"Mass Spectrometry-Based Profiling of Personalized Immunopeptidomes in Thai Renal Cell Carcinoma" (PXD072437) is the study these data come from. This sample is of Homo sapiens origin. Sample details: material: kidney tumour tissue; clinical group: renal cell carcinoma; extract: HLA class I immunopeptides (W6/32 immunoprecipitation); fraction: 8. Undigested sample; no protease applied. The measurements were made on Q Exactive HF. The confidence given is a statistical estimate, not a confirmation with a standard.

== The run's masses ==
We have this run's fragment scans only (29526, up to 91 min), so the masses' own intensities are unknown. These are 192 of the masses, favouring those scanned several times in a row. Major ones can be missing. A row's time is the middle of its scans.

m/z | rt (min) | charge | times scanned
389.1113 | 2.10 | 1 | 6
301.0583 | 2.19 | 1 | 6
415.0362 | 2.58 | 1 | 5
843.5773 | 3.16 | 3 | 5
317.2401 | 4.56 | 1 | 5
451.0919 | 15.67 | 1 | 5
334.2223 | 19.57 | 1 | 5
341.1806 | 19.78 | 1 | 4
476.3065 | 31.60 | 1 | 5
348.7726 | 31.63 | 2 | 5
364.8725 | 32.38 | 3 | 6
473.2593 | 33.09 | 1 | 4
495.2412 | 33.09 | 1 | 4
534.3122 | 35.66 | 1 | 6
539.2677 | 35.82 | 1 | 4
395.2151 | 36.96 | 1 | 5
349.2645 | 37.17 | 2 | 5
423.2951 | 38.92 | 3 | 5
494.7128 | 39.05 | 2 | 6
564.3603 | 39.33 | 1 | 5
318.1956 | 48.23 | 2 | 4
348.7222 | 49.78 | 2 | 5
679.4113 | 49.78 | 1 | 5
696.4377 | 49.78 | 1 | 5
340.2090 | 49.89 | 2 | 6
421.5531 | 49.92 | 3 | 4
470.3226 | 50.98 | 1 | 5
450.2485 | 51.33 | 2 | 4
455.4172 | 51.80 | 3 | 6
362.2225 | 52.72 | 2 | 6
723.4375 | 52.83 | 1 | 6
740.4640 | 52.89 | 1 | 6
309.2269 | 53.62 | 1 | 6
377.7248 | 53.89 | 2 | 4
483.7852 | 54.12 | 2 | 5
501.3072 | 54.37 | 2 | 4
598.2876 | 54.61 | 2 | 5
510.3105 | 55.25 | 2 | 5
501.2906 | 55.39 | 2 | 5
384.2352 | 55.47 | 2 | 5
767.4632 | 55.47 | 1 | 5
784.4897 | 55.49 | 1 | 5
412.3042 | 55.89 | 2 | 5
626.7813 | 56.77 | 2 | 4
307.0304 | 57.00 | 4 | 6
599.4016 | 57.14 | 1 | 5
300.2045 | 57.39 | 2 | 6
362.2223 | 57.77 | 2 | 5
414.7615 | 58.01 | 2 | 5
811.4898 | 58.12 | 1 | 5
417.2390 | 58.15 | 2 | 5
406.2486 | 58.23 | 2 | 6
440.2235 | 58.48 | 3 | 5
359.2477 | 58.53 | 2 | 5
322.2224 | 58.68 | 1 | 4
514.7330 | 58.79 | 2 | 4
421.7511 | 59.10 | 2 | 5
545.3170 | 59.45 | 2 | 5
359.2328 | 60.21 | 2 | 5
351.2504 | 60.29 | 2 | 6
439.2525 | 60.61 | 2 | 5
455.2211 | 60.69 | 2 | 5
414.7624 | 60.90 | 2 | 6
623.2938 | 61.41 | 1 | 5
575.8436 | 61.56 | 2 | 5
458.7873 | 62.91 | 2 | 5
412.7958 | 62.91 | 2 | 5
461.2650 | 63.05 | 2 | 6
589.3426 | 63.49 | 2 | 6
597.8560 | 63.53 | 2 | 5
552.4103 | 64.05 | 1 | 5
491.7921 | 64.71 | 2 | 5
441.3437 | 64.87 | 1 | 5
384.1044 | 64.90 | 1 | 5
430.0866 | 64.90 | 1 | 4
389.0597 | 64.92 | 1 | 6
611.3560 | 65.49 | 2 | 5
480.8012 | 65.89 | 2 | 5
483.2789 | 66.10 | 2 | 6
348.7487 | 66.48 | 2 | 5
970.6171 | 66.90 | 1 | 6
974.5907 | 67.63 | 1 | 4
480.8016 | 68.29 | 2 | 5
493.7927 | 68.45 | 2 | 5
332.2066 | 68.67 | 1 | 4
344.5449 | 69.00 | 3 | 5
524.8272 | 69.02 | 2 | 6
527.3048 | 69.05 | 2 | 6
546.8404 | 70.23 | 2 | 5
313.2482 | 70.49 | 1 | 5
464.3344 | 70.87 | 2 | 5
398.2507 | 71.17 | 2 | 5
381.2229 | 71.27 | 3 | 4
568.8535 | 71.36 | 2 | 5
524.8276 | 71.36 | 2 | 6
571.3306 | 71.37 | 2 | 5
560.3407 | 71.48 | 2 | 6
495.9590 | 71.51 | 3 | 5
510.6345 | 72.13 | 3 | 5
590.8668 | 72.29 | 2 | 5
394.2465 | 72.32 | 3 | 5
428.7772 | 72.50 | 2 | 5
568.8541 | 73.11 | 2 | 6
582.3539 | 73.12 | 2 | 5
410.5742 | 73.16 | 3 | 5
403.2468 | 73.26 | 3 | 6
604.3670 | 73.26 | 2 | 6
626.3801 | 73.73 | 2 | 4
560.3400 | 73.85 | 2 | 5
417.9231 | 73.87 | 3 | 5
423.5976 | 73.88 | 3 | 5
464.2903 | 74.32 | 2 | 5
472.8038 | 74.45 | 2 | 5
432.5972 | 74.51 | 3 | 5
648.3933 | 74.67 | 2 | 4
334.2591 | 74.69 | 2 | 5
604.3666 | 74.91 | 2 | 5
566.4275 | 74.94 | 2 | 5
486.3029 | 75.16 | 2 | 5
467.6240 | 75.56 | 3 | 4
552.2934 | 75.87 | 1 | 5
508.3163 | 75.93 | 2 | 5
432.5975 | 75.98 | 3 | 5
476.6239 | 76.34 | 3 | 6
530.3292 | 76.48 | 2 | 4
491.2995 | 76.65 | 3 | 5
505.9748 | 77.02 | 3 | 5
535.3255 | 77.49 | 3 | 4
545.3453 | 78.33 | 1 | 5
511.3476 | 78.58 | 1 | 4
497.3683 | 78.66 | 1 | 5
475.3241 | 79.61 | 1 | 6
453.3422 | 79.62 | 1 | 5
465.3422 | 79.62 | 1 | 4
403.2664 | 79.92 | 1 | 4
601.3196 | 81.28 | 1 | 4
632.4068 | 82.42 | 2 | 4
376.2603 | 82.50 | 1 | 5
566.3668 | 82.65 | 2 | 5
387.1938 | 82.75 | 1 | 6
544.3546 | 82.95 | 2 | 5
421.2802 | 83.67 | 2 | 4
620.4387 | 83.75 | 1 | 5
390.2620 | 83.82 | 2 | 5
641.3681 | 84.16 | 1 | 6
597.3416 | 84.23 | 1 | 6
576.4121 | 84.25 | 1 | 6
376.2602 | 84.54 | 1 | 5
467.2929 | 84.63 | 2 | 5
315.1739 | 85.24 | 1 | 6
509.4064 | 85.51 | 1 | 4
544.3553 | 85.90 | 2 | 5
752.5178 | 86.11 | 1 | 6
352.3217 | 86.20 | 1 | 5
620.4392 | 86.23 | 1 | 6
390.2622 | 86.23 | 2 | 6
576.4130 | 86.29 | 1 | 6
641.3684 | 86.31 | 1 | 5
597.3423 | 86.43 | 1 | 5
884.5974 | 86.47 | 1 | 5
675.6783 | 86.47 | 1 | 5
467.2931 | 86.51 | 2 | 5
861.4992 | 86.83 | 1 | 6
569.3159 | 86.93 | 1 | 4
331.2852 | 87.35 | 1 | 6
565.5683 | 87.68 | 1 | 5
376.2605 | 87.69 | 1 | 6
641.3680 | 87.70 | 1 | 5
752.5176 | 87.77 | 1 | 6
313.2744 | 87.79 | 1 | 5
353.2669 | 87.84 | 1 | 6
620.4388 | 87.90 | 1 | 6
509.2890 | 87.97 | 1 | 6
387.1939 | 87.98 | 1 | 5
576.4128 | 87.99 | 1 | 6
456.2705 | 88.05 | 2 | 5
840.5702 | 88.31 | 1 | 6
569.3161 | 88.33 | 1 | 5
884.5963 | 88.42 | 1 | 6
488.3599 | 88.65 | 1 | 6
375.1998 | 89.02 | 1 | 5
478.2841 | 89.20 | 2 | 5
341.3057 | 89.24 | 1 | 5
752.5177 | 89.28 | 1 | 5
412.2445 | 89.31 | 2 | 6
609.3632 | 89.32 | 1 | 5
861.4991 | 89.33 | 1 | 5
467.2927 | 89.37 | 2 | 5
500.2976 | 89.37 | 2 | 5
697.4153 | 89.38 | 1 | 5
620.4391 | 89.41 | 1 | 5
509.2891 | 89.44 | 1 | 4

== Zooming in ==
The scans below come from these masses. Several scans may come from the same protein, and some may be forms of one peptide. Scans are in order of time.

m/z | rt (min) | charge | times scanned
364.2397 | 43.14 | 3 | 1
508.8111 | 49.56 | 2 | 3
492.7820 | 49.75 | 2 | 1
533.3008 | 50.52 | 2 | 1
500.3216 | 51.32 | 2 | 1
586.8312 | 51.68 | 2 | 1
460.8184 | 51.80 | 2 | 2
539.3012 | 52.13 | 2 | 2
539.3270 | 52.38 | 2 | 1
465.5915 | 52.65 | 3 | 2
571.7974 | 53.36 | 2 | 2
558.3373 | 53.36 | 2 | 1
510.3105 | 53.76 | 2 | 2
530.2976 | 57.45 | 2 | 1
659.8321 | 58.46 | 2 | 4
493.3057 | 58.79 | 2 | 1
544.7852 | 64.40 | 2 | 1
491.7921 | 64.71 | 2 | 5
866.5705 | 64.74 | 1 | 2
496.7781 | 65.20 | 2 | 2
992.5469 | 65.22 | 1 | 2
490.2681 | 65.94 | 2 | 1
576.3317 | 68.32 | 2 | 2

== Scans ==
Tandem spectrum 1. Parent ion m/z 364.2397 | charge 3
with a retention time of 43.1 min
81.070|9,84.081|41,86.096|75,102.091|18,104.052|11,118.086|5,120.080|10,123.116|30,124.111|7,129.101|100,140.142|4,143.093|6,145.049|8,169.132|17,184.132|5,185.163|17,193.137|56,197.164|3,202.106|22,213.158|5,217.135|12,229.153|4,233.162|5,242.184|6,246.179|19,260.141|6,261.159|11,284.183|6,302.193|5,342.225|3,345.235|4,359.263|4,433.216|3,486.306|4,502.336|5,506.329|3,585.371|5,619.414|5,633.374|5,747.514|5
First choice: VLMKLFIKV - firm
Protein: HEAT repeat-containing protein 1 (HEATR1, Q9H583)
Assigned peaks: Imm-K-NH3 at 84.081; Imm-L/I at 86.096; Imm-M at 104.052; y1 at 118.086; Imm-F at 120.080; a2 at 185.163; b2 at 213.158; y2-NH3 at 229.153; y2 at 246.179; b5-H2O++ at 284.183; y3 at 359.263; int(LMKL) at 486.306; int(KLFI) at 502.336; y4 at 506.329; b5 at 585.371; y5 at 619.414; y6 at 747.514

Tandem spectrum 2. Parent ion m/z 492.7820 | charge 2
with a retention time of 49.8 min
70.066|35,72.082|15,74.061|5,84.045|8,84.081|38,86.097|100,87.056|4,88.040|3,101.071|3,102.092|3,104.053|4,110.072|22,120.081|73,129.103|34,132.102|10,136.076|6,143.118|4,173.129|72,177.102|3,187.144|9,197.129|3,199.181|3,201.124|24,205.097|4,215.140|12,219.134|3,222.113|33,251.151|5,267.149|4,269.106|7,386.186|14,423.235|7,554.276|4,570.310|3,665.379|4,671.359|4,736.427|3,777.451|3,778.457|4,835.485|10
First choice: SLLTAIHMV - firm
Protein: RUN domain-containing protein 1 (RUNDC1, Q96C34)
Assigned peaks: Imm-V at 72.082; Imm-T at 74.061; Imm-L/I at 86.097; Imm-M at 104.053; Imm-H at 110.072; a2 at 173.129; int(LT-CO) at 187.144; int(LT-H2O) at 197.129; b2 at 201.124; int(LT) at 215.140; int(IH) at 251.151; int(HM) at 269.106; y3 at 386.186; int(TAIH) at 423.235; y5 at 570.310; y6 at 671.359; b7 at 736.427

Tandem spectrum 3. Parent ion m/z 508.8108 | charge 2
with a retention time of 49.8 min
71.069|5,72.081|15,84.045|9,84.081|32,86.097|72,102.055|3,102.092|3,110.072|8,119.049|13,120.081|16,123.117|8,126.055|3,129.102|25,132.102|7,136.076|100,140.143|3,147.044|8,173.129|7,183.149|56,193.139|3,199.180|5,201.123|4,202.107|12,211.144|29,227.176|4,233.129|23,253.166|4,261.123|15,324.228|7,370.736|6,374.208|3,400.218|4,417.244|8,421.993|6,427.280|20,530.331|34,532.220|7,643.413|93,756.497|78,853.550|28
First choice: YPLLLREL - tentative; YPLLLREI - tentative
Mass alone cannot separate the I and L versions.
Protein: Rho guanine nucleotide exchange factor TIAM1 (TIAM1, Q13009) (or a close relative)
Assigned peaks (top candidate): Imm-E-H2O at 84.045; Imm-L/I at 86.097; Imm-E at 102.055; y1 at 132.102; Imm-Y at 136.076; int(PL-CO) at 183.149; int(LL-CO) at 199.180; int(PL) at 211.144; int(LL) at 227.176; a2 at 233.129; b2 at 261.123; int(PLL) at 324.228; b3 at 374.208; y3-NH3 at 400.218; y3 at 417.244; y7++ at 427.280; y4 at 530.331; y5 at 643.413; y6 at 756.497; y7 at 853.550

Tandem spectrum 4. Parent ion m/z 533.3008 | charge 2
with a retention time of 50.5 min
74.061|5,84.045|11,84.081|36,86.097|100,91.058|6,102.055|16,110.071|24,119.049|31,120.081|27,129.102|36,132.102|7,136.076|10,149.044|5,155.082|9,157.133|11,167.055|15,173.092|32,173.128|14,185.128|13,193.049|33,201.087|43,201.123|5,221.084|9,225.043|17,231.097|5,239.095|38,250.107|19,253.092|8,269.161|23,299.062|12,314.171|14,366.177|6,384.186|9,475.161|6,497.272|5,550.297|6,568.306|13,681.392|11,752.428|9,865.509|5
First choice: AELALALDHL - firm
Protein: Ribosomal protein S6 kinase alpha-6 (RPS6KA6, Q9UK32) (or a close relative)
Assigned peaks: Imm-E-H2O at 84.045; Imm-L/I at 86.097; Imm-E at 102.055; Imm-H at 110.071; y1 at 132.102; int(LA-CO) at 157.133; a2 at 173.092; int(LA) at 185.128; b2 at 201.087; int(DH) at 253.092; y2 at 269.161; b3 at 314.171; y3-H2O at 366.177; y3 at 384.186; y4 at 497.272; y5-H2O at 550.297; y5 at 568.306; y6 at 681.392; y7 at 752.428; y8 at 865.509

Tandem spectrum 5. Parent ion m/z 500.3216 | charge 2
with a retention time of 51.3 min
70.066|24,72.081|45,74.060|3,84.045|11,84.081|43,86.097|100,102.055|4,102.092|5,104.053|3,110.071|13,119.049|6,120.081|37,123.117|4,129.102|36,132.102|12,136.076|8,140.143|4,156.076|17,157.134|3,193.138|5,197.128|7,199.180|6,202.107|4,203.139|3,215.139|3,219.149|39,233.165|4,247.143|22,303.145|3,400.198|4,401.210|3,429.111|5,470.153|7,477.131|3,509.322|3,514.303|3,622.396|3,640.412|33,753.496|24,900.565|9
First choice: VFLPRALAL - firm
Protein: WD repeat-containing protein 31 (WDR31, Q8NA23)
Assigned peaks: Imm-P at 70.066; Imm-V at 72.081; Imm-L/I at 86.097; Imm-F at 120.081; y1 at 132.102; y2 at 203.139; a2 at 219.149; b2 at 247.143; int(PRALA) at 509.322; y6 at 640.412; y7 at 753.496; y8 at 900.565

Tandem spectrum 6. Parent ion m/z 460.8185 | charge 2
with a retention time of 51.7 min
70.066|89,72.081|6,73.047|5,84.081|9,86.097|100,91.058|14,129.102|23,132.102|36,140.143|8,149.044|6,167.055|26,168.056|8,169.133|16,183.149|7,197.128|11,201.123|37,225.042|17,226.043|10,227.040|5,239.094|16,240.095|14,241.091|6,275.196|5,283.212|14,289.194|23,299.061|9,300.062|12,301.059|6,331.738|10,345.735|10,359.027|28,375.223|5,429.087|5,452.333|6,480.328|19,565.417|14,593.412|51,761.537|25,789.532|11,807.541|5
First choice: IPRLIPVI - fair; LPRLIPVL - speculative; LRPLIPVL - speculative
Protein: CLIP-associating protein 1 (CLASP1, Q7Z460) (or a close relative)
Assigned peaks (top candidate): Imm-P at 70.066; Imm-V at 72.081; Imm-L/I at 86.097; y1 at 132.102; int(PV-CO) at 169.133; a2 at 183.149; int(PV) at 197.128; b6++ at 345.735; a4 at 452.333; b4 at 480.328; a5 at 565.417; b5 at 593.412; a7 at 761.537; b7 at 789.532; y7 at 807.541

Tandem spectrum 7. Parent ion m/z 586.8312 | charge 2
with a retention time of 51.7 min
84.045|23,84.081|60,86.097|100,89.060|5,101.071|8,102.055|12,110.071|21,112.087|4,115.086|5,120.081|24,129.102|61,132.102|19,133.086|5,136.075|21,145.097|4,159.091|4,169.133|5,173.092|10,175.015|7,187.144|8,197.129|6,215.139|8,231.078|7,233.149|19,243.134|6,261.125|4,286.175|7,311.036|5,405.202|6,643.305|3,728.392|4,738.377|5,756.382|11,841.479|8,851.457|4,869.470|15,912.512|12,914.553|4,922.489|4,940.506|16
First choice: EEVRELLATL - firm
Protein: Protein mono-ADP-ribosyltransferase PARP10 (PARP10, Q53GL7)
Assigned peaks: Imm-E-H2O at 84.045; Imm-L/I at 86.097; a1 at 102.055; Imm-R-NH3 at 112.087; y1 at 132.102; int(AT-CO) at 145.097; int(AT) at 173.092; y2-H2O at 215.139; y2 at 233.149; int(EL) at 243.134; y3-H2O at 286.175; b5 at 643.305; a6 at 728.392; b6-H2O at 738.377; b6 at 756.382; a7 at 841.479; b7-H2O at 851.457; b7 at 869.470; a8 at 912.512; y8 at 914.553; b8-H2O at 922.489; b8 at 940.506

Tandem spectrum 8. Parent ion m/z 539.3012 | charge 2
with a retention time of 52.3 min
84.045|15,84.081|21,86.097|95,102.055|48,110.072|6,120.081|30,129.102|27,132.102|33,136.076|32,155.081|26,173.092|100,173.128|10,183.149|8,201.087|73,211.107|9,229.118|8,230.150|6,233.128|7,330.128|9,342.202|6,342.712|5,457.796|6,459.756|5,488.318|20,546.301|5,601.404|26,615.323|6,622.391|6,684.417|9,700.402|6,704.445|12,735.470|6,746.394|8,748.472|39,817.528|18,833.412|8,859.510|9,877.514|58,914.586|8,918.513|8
First choice: AEEFLRSLL - firm
Protein: Protein mono-ADP-ribosyltransferase PARP10 (PARP10, Q53GL7)
Assigned peaks: Imm-E-H2O at 84.045; Imm-L/I at 86.097; Imm-E at 102.055; Imm-F at 120.081; y1 at 132.102; a2 at 173.092; b2 at 201.087; b3 at 330.128; y4 at 488.318; int(EFLR) at 546.301; y5 at 601.404; y6 at 748.472; b7 at 833.412; y7-H2O at 859.510; y7 at 877.514

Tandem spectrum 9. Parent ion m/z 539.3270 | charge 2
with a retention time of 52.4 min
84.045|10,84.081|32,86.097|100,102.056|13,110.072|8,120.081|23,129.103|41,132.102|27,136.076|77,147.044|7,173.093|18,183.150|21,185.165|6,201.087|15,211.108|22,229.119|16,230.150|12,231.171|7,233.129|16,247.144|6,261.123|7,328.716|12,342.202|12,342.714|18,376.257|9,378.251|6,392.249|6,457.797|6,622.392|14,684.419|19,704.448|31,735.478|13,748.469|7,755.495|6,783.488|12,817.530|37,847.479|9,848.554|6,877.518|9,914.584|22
First choice: YPIARVFVI - firm
Protein: Golgin subfamily A member 5 (GOLGA5, Q8TBA6)
Assigned peaks: Imm-L/I at 86.097; Imm-F at 120.081; y1 at 132.102; Imm-Y at 136.076; y2 at 231.171; a2 at 233.129; int(VF) at 247.144; b2 at 261.123; b6-NH3++ at 342.202; y8++ at 457.797; int(PIARVF) at 684.419; y6 at 704.448; y7 at 817.530; b7 at 847.479; y8 at 914.584

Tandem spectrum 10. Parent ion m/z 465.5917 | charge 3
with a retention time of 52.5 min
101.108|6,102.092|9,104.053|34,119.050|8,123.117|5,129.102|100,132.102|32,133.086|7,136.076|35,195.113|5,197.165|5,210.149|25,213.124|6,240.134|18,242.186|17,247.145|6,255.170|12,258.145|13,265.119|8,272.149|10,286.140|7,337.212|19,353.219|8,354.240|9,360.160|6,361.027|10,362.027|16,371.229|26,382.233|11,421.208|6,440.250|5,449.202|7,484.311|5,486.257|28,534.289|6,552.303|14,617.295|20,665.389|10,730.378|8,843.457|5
First choice: KEIDMLLKEYL - firm
Protein: Programmed cell death protein 4 (PDCD4, Q53EL6)
Assigned peaks: a1 at 101.108; Imm-M at 104.053; y1 at 132.102; Imm-Y at 136.076; b2-H2O at 240.134; int(LK) at 242.186; b2 at 258.145; b3-H2O at 353.219; int(IDM) at 360.160; b3 at 371.229; int(KEY) at 421.208; int(LLKE) at 484.311; b4 at 486.257; y4-H2O at 534.289; y4 at 552.303; b5 at 617.295; y5 at 665.389; b6 at 730.378; b7 at 843.457

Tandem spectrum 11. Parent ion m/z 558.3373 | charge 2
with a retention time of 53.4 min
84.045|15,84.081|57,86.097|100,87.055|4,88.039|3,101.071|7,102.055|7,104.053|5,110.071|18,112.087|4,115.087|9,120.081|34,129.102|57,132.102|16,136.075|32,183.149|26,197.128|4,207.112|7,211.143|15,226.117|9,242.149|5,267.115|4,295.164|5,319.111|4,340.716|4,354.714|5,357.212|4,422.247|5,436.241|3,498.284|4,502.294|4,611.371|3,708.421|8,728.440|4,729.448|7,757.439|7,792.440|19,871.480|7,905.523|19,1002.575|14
First choice: IPLMRPLYI - firm
Protein: Pecanex-like protein 4 (PCNX4, Q63HM2)
Assigned peaks: Imm-L/I at 86.097; Imm-M at 104.053; Imm-R-NH3 at 112.087; y1 at 132.102; Imm-Y at 136.075; a2 at 183.149; b2 at 211.143; y2 at 295.164; b6++ at 354.714; int(PLMR) at 498.284; b5 at 611.371; b6 at 708.421; y6 at 792.440; y7 at 905.523; y8 at 1002.575

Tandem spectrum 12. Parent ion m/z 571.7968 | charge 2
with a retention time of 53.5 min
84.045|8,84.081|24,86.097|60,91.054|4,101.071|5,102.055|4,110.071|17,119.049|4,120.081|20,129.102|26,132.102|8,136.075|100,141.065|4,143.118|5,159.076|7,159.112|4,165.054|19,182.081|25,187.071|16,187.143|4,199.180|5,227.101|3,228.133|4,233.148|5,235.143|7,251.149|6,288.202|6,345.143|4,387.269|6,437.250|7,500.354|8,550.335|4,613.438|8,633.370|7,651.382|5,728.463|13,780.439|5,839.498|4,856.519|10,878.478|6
First choice: SVLHLTFYY - good; HLTVVTFYY - speculative
More than one peptide fits the precursor and some of the fragments.
Protein: THO complex subunit 5 (THOC5, Q13769)
Assigned peaks (top candidate): Imm-L/I at 86.097; Imm-H at 110.071; Imm-F at 120.081; Imm-Y at 136.075; a2 at 159.112; y1 at 182.081; int(LH) at 251.149; y2 at 345.143; b4 at 437.250; b5 at 550.335; b6-H2O at 633.370; b6 at 651.382; b7-H2O at 780.439

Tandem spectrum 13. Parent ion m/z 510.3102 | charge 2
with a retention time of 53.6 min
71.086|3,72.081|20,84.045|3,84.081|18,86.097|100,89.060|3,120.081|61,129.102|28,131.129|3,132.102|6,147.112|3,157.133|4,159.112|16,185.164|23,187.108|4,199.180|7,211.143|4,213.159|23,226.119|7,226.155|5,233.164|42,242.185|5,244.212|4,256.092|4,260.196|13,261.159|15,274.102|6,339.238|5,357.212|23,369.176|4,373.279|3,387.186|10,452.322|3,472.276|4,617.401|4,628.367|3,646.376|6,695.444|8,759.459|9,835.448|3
First choice: FLLGSEIKL - fair; LFLSEGLKL - speculative
More than one peptide fits the precursor and some of the fragments.
Protein: TBC1 domain family member 8B (TBC1D8B, Q0IIM8), if the peptide is right
Assigned peaks (top candidate): Imm-E-H2O at 84.045; Imm-K-NH3 at 84.081; Imm-L/I at 86.097; Imm-F at 120.081; y1 at 132.102; a2 at 233.164; y2-H2O at 242.185; int(GSE-H2O) at 256.092; y2 at 260.196; b2 at 261.159; int(GSE) at 274.102; y3 at 373.279; int(LGSE) at 387.186; y6-H2O at 628.367; y6 at 646.376; y7 at 759.459

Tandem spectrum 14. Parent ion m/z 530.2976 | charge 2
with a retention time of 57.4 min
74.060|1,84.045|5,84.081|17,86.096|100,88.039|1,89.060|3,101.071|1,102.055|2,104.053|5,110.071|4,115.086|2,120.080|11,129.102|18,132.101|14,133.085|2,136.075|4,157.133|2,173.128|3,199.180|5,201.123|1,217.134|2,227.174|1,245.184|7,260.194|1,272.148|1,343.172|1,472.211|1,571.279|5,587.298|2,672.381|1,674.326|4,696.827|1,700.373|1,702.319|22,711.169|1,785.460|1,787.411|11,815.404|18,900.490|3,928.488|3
First choice: DAREVMILI - firm
Protein: Glucosamine-6-phosphate deaminase 1 (GNPDA1, P46926) (or a close relative)
Assigned peaks: Imm-E-H2O at 84.045; Imm-L/I at 86.096; a1 at 88.039; Imm-E at 102.055; Imm-M at 104.053; y1 at 132.101; y2-H2O at 227.174; y2 at 245.184; b3 at 343.172; b4 at 472.211; b5 at 571.279; a6 at 674.326; b6 at 702.319; a7 at 787.411; b7 at 815.404; a8 at 900.490; b8 at 928.488

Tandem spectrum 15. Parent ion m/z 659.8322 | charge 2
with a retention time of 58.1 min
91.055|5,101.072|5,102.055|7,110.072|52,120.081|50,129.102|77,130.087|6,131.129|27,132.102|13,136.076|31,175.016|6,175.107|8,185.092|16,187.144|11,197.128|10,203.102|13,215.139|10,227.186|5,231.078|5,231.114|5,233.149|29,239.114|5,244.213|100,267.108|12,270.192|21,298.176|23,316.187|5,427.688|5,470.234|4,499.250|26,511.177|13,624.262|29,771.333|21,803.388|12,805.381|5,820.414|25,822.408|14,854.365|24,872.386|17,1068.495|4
First choice: HEDELFTLTTL - firm
Protein: Galactocerebrosidase (GALC, P54803)
Assigned peaks: Imm-E at 102.055; Imm-H at 110.072; Imm-F at 120.081; y1 at 132.102; y2-H2O at 215.139; y2 at 233.149; a2 at 239.114; b2 at 267.108; y3-H2O at 316.187; b7-H2O++ at 427.688; b4 at 511.177; b5 at 624.262; b6 at 771.333; b7-H2O at 854.365; b7 at 872.386; b9-H2O at 1068.495

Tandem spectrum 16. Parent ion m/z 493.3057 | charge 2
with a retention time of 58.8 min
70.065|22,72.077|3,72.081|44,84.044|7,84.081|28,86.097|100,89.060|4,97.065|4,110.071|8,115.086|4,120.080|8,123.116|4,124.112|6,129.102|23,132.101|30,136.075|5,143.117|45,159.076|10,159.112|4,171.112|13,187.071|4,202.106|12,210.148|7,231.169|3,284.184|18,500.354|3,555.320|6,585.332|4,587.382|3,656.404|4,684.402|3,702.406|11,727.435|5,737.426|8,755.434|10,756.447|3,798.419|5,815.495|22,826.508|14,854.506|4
First choice: GLLDRLSVL - firm
Protein: ADP-ribosylation factor-like protein 6 (ARL6, Q9H0F7)
Assigned peaks: Imm-V at 72.081; Imm-L/I at 86.097; y1 at 132.101; a2 at 143.117; b2 at 171.112; y2 at 231.169; b5 at 555.320; y5 at 587.382; y6-H2O at 684.402; y6 at 702.406; b7-H2O at 737.426; b7 at 755.434; y7 at 815.495; a8 at 826.508; b8 at 854.506

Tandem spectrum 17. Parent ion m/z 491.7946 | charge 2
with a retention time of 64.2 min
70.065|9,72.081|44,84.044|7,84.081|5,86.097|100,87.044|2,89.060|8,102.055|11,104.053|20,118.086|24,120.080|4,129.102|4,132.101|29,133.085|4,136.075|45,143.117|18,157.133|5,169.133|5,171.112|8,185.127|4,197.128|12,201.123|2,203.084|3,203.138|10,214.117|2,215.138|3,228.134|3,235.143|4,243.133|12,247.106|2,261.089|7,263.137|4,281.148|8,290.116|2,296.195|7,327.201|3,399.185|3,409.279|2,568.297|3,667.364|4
First choice: LEEPVVLAL - firm
Protein: Aldo-keto reductase family 1 member A1 (AKR1A1, P14550)
Assigned peaks: Imm-P at 70.065; Imm-V at 72.081; Imm-E-H2O at 84.044; Imm-L/I at 86.097; Imm-E at 102.055; y1 at 132.101; int(PV-CO) at 169.133; y2-H2O at 185.127; int(PV) at 197.128; y2 at 203.138; a2 at 215.138; b2 at 243.133; int(PVV) at 296.195; int(PVVL) at 409.279; b5 at 568.297; b6 at 667.364

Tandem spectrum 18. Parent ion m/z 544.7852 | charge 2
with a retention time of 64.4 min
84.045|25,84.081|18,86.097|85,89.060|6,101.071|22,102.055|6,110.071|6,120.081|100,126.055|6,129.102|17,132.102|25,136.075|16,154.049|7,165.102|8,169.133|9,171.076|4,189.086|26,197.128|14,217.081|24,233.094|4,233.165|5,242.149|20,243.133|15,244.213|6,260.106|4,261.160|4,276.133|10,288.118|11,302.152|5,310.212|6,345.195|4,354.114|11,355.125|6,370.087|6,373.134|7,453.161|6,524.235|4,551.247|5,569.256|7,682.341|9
First choice: QEDPVLFQL - firm
Protein: General transcription factor IIH subunit 1 (GTF2H1, P32780)
Assigned peaks: Imm-E-H2O at 84.045; Imm-L/I at 86.097; a1 at 101.071; Imm-E at 102.055; Imm-F at 120.081; y1 at 132.102; int(PV-CO) at 169.133; int(PV) at 197.128; int(LF-CO) at 233.165; y2-H2O at 242.149; y2-NH3 at 243.133; int(LF) at 261.160; int(FQ) at 276.133; int(PVL) at 310.212; b3-H2O at 355.125; b3 at 373.134; b4-NH3 at 453.161; b5-H2O at 551.247; b5 at 569.256; b6 at 682.341

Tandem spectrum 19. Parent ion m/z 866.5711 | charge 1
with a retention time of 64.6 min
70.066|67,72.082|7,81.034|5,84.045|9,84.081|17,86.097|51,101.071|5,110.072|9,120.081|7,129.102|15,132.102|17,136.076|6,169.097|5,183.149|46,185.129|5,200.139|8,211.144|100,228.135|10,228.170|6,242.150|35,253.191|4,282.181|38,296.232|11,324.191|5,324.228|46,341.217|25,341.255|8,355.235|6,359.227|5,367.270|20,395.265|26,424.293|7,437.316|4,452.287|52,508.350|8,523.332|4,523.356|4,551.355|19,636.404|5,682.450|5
First choice: LAPLIQVI - good; LAPLLGLGL - speculative
More than one peptide fits the precursor and some of the fragments.
Protein: Huntingtin-interacting protein 1-related protein (HIP1R, O75146) (or a close relative)
Assigned peaks (top candidate): Imm-P at 70.066; Imm-V at 72.082; Imm-Q-NH3 at 84.045; Imm-L/I at 86.097; Imm-Q at 101.071; y1 at 132.102; b2 at 185.129; b3 at 282.181; int(PLI) at 324.228; y3-H2O at 341.217; int(LIQ) at 355.235; y3 at 359.227; a4 at 367.270; b4 at 395.265; int(PLIQ) at 452.287; b5 at 508.350; int(PLIQV) at 551.355; b6 at 636.404; y6 at 682.450

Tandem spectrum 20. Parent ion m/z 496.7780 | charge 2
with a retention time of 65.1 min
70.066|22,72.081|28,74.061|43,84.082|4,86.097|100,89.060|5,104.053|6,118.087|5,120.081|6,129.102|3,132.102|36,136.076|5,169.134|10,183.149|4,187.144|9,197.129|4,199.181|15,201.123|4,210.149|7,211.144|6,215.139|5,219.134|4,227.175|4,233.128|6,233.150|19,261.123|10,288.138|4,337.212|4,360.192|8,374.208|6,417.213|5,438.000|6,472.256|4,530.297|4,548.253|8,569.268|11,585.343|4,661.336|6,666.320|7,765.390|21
First choice: LPYVGMVTI - good
Protein: Signal peptidase complex catalytic subunit SEC11C (SEC11C, Q9BY50)
Assigned peaks: Imm-P at 70.066; Imm-V at 72.081; Imm-T at 74.061; Imm-L/I at 86.097; Imm-M at 104.053; y1 at 132.102; Imm-Y at 136.076; a2 at 183.149; int(VT) at 201.123; b2 at 211.144; y2-H2O at 215.139; int(PY-CO) at 233.128; y2 at 233.150; int(PY) at 261.123; int(VGM) at 288.138; int(PYV) at 360.192; b3 at 374.208; int(PYVG) at 417.213; b5 at 530.297; int(PYVGM) at 548.253; b6 at 661.336

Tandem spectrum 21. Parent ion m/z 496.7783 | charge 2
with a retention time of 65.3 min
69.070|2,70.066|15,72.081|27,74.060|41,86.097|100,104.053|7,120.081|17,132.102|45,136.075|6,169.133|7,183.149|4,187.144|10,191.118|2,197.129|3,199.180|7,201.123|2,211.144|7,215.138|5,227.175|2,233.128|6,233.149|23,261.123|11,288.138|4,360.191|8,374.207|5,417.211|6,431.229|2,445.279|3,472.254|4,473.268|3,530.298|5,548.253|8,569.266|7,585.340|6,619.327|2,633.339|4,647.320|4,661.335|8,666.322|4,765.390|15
The same precursor as scan 20 and at about the same time. Shared peaks include scan 20's b2, b3, b5, b6, y1 and y2.
First choice: LPYVGMVTI - good
Protein: Signal peptidase complex catalytic subunit SEC11C (SEC11C, Q9BY50)
Assigned peaks: Imm-P at 70.066; Imm-V at 72.081; Imm-T at 74.060; Imm-L/I at 86.097; Imm-M at 104.053; y1 at 132.102; Imm-Y at 136.075; a2 at 183.149; int(VT) at 201.123; b2 at 211.144; y2-H2O at 215.138; int(PY-CO) at 233.128; y2 at 233.149; int(PY) at 261.123; int(VGM) at 288.138; int(PYV) at 360.191; b3 at 374.207; int(PYVG) at 417.211; b5 at 530.298; int(PYVGM) at 548.253; a6 at 633.339; int(PYVGMV) at 647.320; b6 at 661.335

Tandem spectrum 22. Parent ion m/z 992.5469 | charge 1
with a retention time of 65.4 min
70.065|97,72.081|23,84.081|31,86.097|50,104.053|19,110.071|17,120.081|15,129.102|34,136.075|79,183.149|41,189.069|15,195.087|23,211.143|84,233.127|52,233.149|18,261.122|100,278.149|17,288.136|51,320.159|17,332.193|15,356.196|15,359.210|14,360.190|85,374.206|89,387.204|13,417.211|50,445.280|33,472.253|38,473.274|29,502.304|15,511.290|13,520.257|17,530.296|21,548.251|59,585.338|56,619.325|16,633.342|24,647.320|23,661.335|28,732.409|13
Same neutral mass as scan 20, in a different charge state and at about the same time. Shared peaks include that scan's b2, b3, b5, b6 and y2.
First choice: LPYVGMVTI - firm
Protein: Signal peptidase complex catalytic subunit SEC11C (SEC11C, Q9BY50)
Assigned peaks: Imm-P at 70.065; Imm-V at 72.081; Imm-L/I at 86.097; Imm-M at 104.053; Imm-Y at 136.075; a2 at 183.149; b2 at 211.143; y2 at 233.149; int(VGM) at 288.136; int(YVG) at 320.159; int(PYV) at 360.190; b3 at 374.206; int(VGMV) at 387.204; int(PYVG) at 417.211; a4 at 445.280; b4 at 473.274; a5 at 502.304; b5 at 530.296; int(PYVGM) at 548.251; a6 at 633.342; int(PYVGMV) at 647.320; b6 at 661.335

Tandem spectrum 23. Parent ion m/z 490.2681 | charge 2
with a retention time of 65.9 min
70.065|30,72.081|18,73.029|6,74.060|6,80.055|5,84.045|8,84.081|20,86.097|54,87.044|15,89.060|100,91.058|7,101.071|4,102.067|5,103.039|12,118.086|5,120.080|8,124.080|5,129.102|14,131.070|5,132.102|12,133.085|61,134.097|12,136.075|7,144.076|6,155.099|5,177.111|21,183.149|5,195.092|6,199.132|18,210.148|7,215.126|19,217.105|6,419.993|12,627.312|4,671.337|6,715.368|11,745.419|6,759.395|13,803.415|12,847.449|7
First choice: no reliable match

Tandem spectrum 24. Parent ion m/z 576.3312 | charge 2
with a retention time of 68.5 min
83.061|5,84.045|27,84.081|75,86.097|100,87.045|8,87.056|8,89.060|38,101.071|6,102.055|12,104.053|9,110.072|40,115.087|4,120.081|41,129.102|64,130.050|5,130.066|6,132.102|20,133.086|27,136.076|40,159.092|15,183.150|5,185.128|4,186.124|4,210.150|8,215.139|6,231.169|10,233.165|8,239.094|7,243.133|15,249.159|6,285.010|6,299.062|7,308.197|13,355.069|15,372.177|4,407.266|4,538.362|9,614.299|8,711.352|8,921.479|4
First choice: IELEEPPLVL - firm
Protein: Proteasome subunit beta type-9 (PSMB9, P28065)
Assigned peaks: Imm-E-H2O at 84.045; Imm-L/I at 86.097; Imm-E at 102.055; y1 at 132.102; a2 at 215.139; y2 at 231.169; b2 at 243.133; int(PPL) at 308.197; int(ELE) at 372.177; int(PPLV) at 407.266; y5 at 538.362; b5 at 614.299; b6 at 711.352; b8 at 921.479

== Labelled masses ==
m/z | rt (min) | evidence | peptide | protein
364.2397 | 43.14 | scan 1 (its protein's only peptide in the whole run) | VLMKLFIKV | HEATR1 (rests on one peptide)
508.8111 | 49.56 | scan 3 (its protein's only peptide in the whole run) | YPLLLREL (I or L uncertain) | TIAM1 (or a close relative) (rests on one peptide)
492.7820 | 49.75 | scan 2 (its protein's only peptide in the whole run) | SLLTAIHMV | RUNDC1 (rests on one peptide)
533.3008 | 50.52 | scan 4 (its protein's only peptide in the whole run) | AELALALDHL | RPS6KA6 (or a close relative) (rests on one peptide)
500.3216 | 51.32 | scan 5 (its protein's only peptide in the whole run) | VFLPRALAL | WDR31 (rests on one peptide)
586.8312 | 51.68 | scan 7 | EEVRELLATL | PARP10
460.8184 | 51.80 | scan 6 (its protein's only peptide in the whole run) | IPRLIPVI (I or L uncertain) | CLASP1 (or a close relative) (rests on one peptide)
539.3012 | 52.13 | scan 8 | AEEFLRSLL | PARP10
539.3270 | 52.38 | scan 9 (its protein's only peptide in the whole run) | YPIARVFVI | GOLGA5 (rests on one peptide)
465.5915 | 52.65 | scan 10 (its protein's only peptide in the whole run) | KEIDMLLKEYL | PDCD4 (rests on one peptide)
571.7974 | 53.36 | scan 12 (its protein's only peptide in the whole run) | SVLHLTFYY | THOC5 (rests on one peptide)
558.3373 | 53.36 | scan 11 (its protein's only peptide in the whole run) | IPLMRPLYI | PCNX4 (rests on one peptide)
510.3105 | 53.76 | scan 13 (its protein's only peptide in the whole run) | FLLGSEIKL (uncertain) | TBC1D8B, if the peptide is right (rests on one peptide)
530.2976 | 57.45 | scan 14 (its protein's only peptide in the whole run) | DAREVMILI | GNPDA1 (or a close relative) (rests on one peptide)
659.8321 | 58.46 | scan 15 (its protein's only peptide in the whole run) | HEDELFTLTTL | GALC (rests on one peptide)
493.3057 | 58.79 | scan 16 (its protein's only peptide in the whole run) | GLLDRLSVL | ARL6 (rests on one peptide)
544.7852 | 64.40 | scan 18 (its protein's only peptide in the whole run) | QEDPVLFQL | GTF2H1 (rests on one peptide)
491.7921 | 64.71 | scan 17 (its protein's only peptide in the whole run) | LEEPVVLAL | AKR1A1 (rests on one peptide)
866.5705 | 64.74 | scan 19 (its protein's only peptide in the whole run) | LAPLIQVI | HIP1R (or a close relative) (rests on one peptide)
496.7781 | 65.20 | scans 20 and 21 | LPYVGMVTI | SEC11C
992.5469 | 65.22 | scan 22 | LPYVGMVTI | SEC11C
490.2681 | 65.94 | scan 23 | not assigned | -
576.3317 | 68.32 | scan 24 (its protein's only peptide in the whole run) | IELEEPPLVL | PSMB9 (rests on one peptide)

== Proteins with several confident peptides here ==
- Scans 7 and 8: 2 peptides of Protein mono-ADP-ribosyltransferase PARP10 (PARP10, Q53GL7). These scans cover residues 497-505 and 593-602 of its 1025 residues.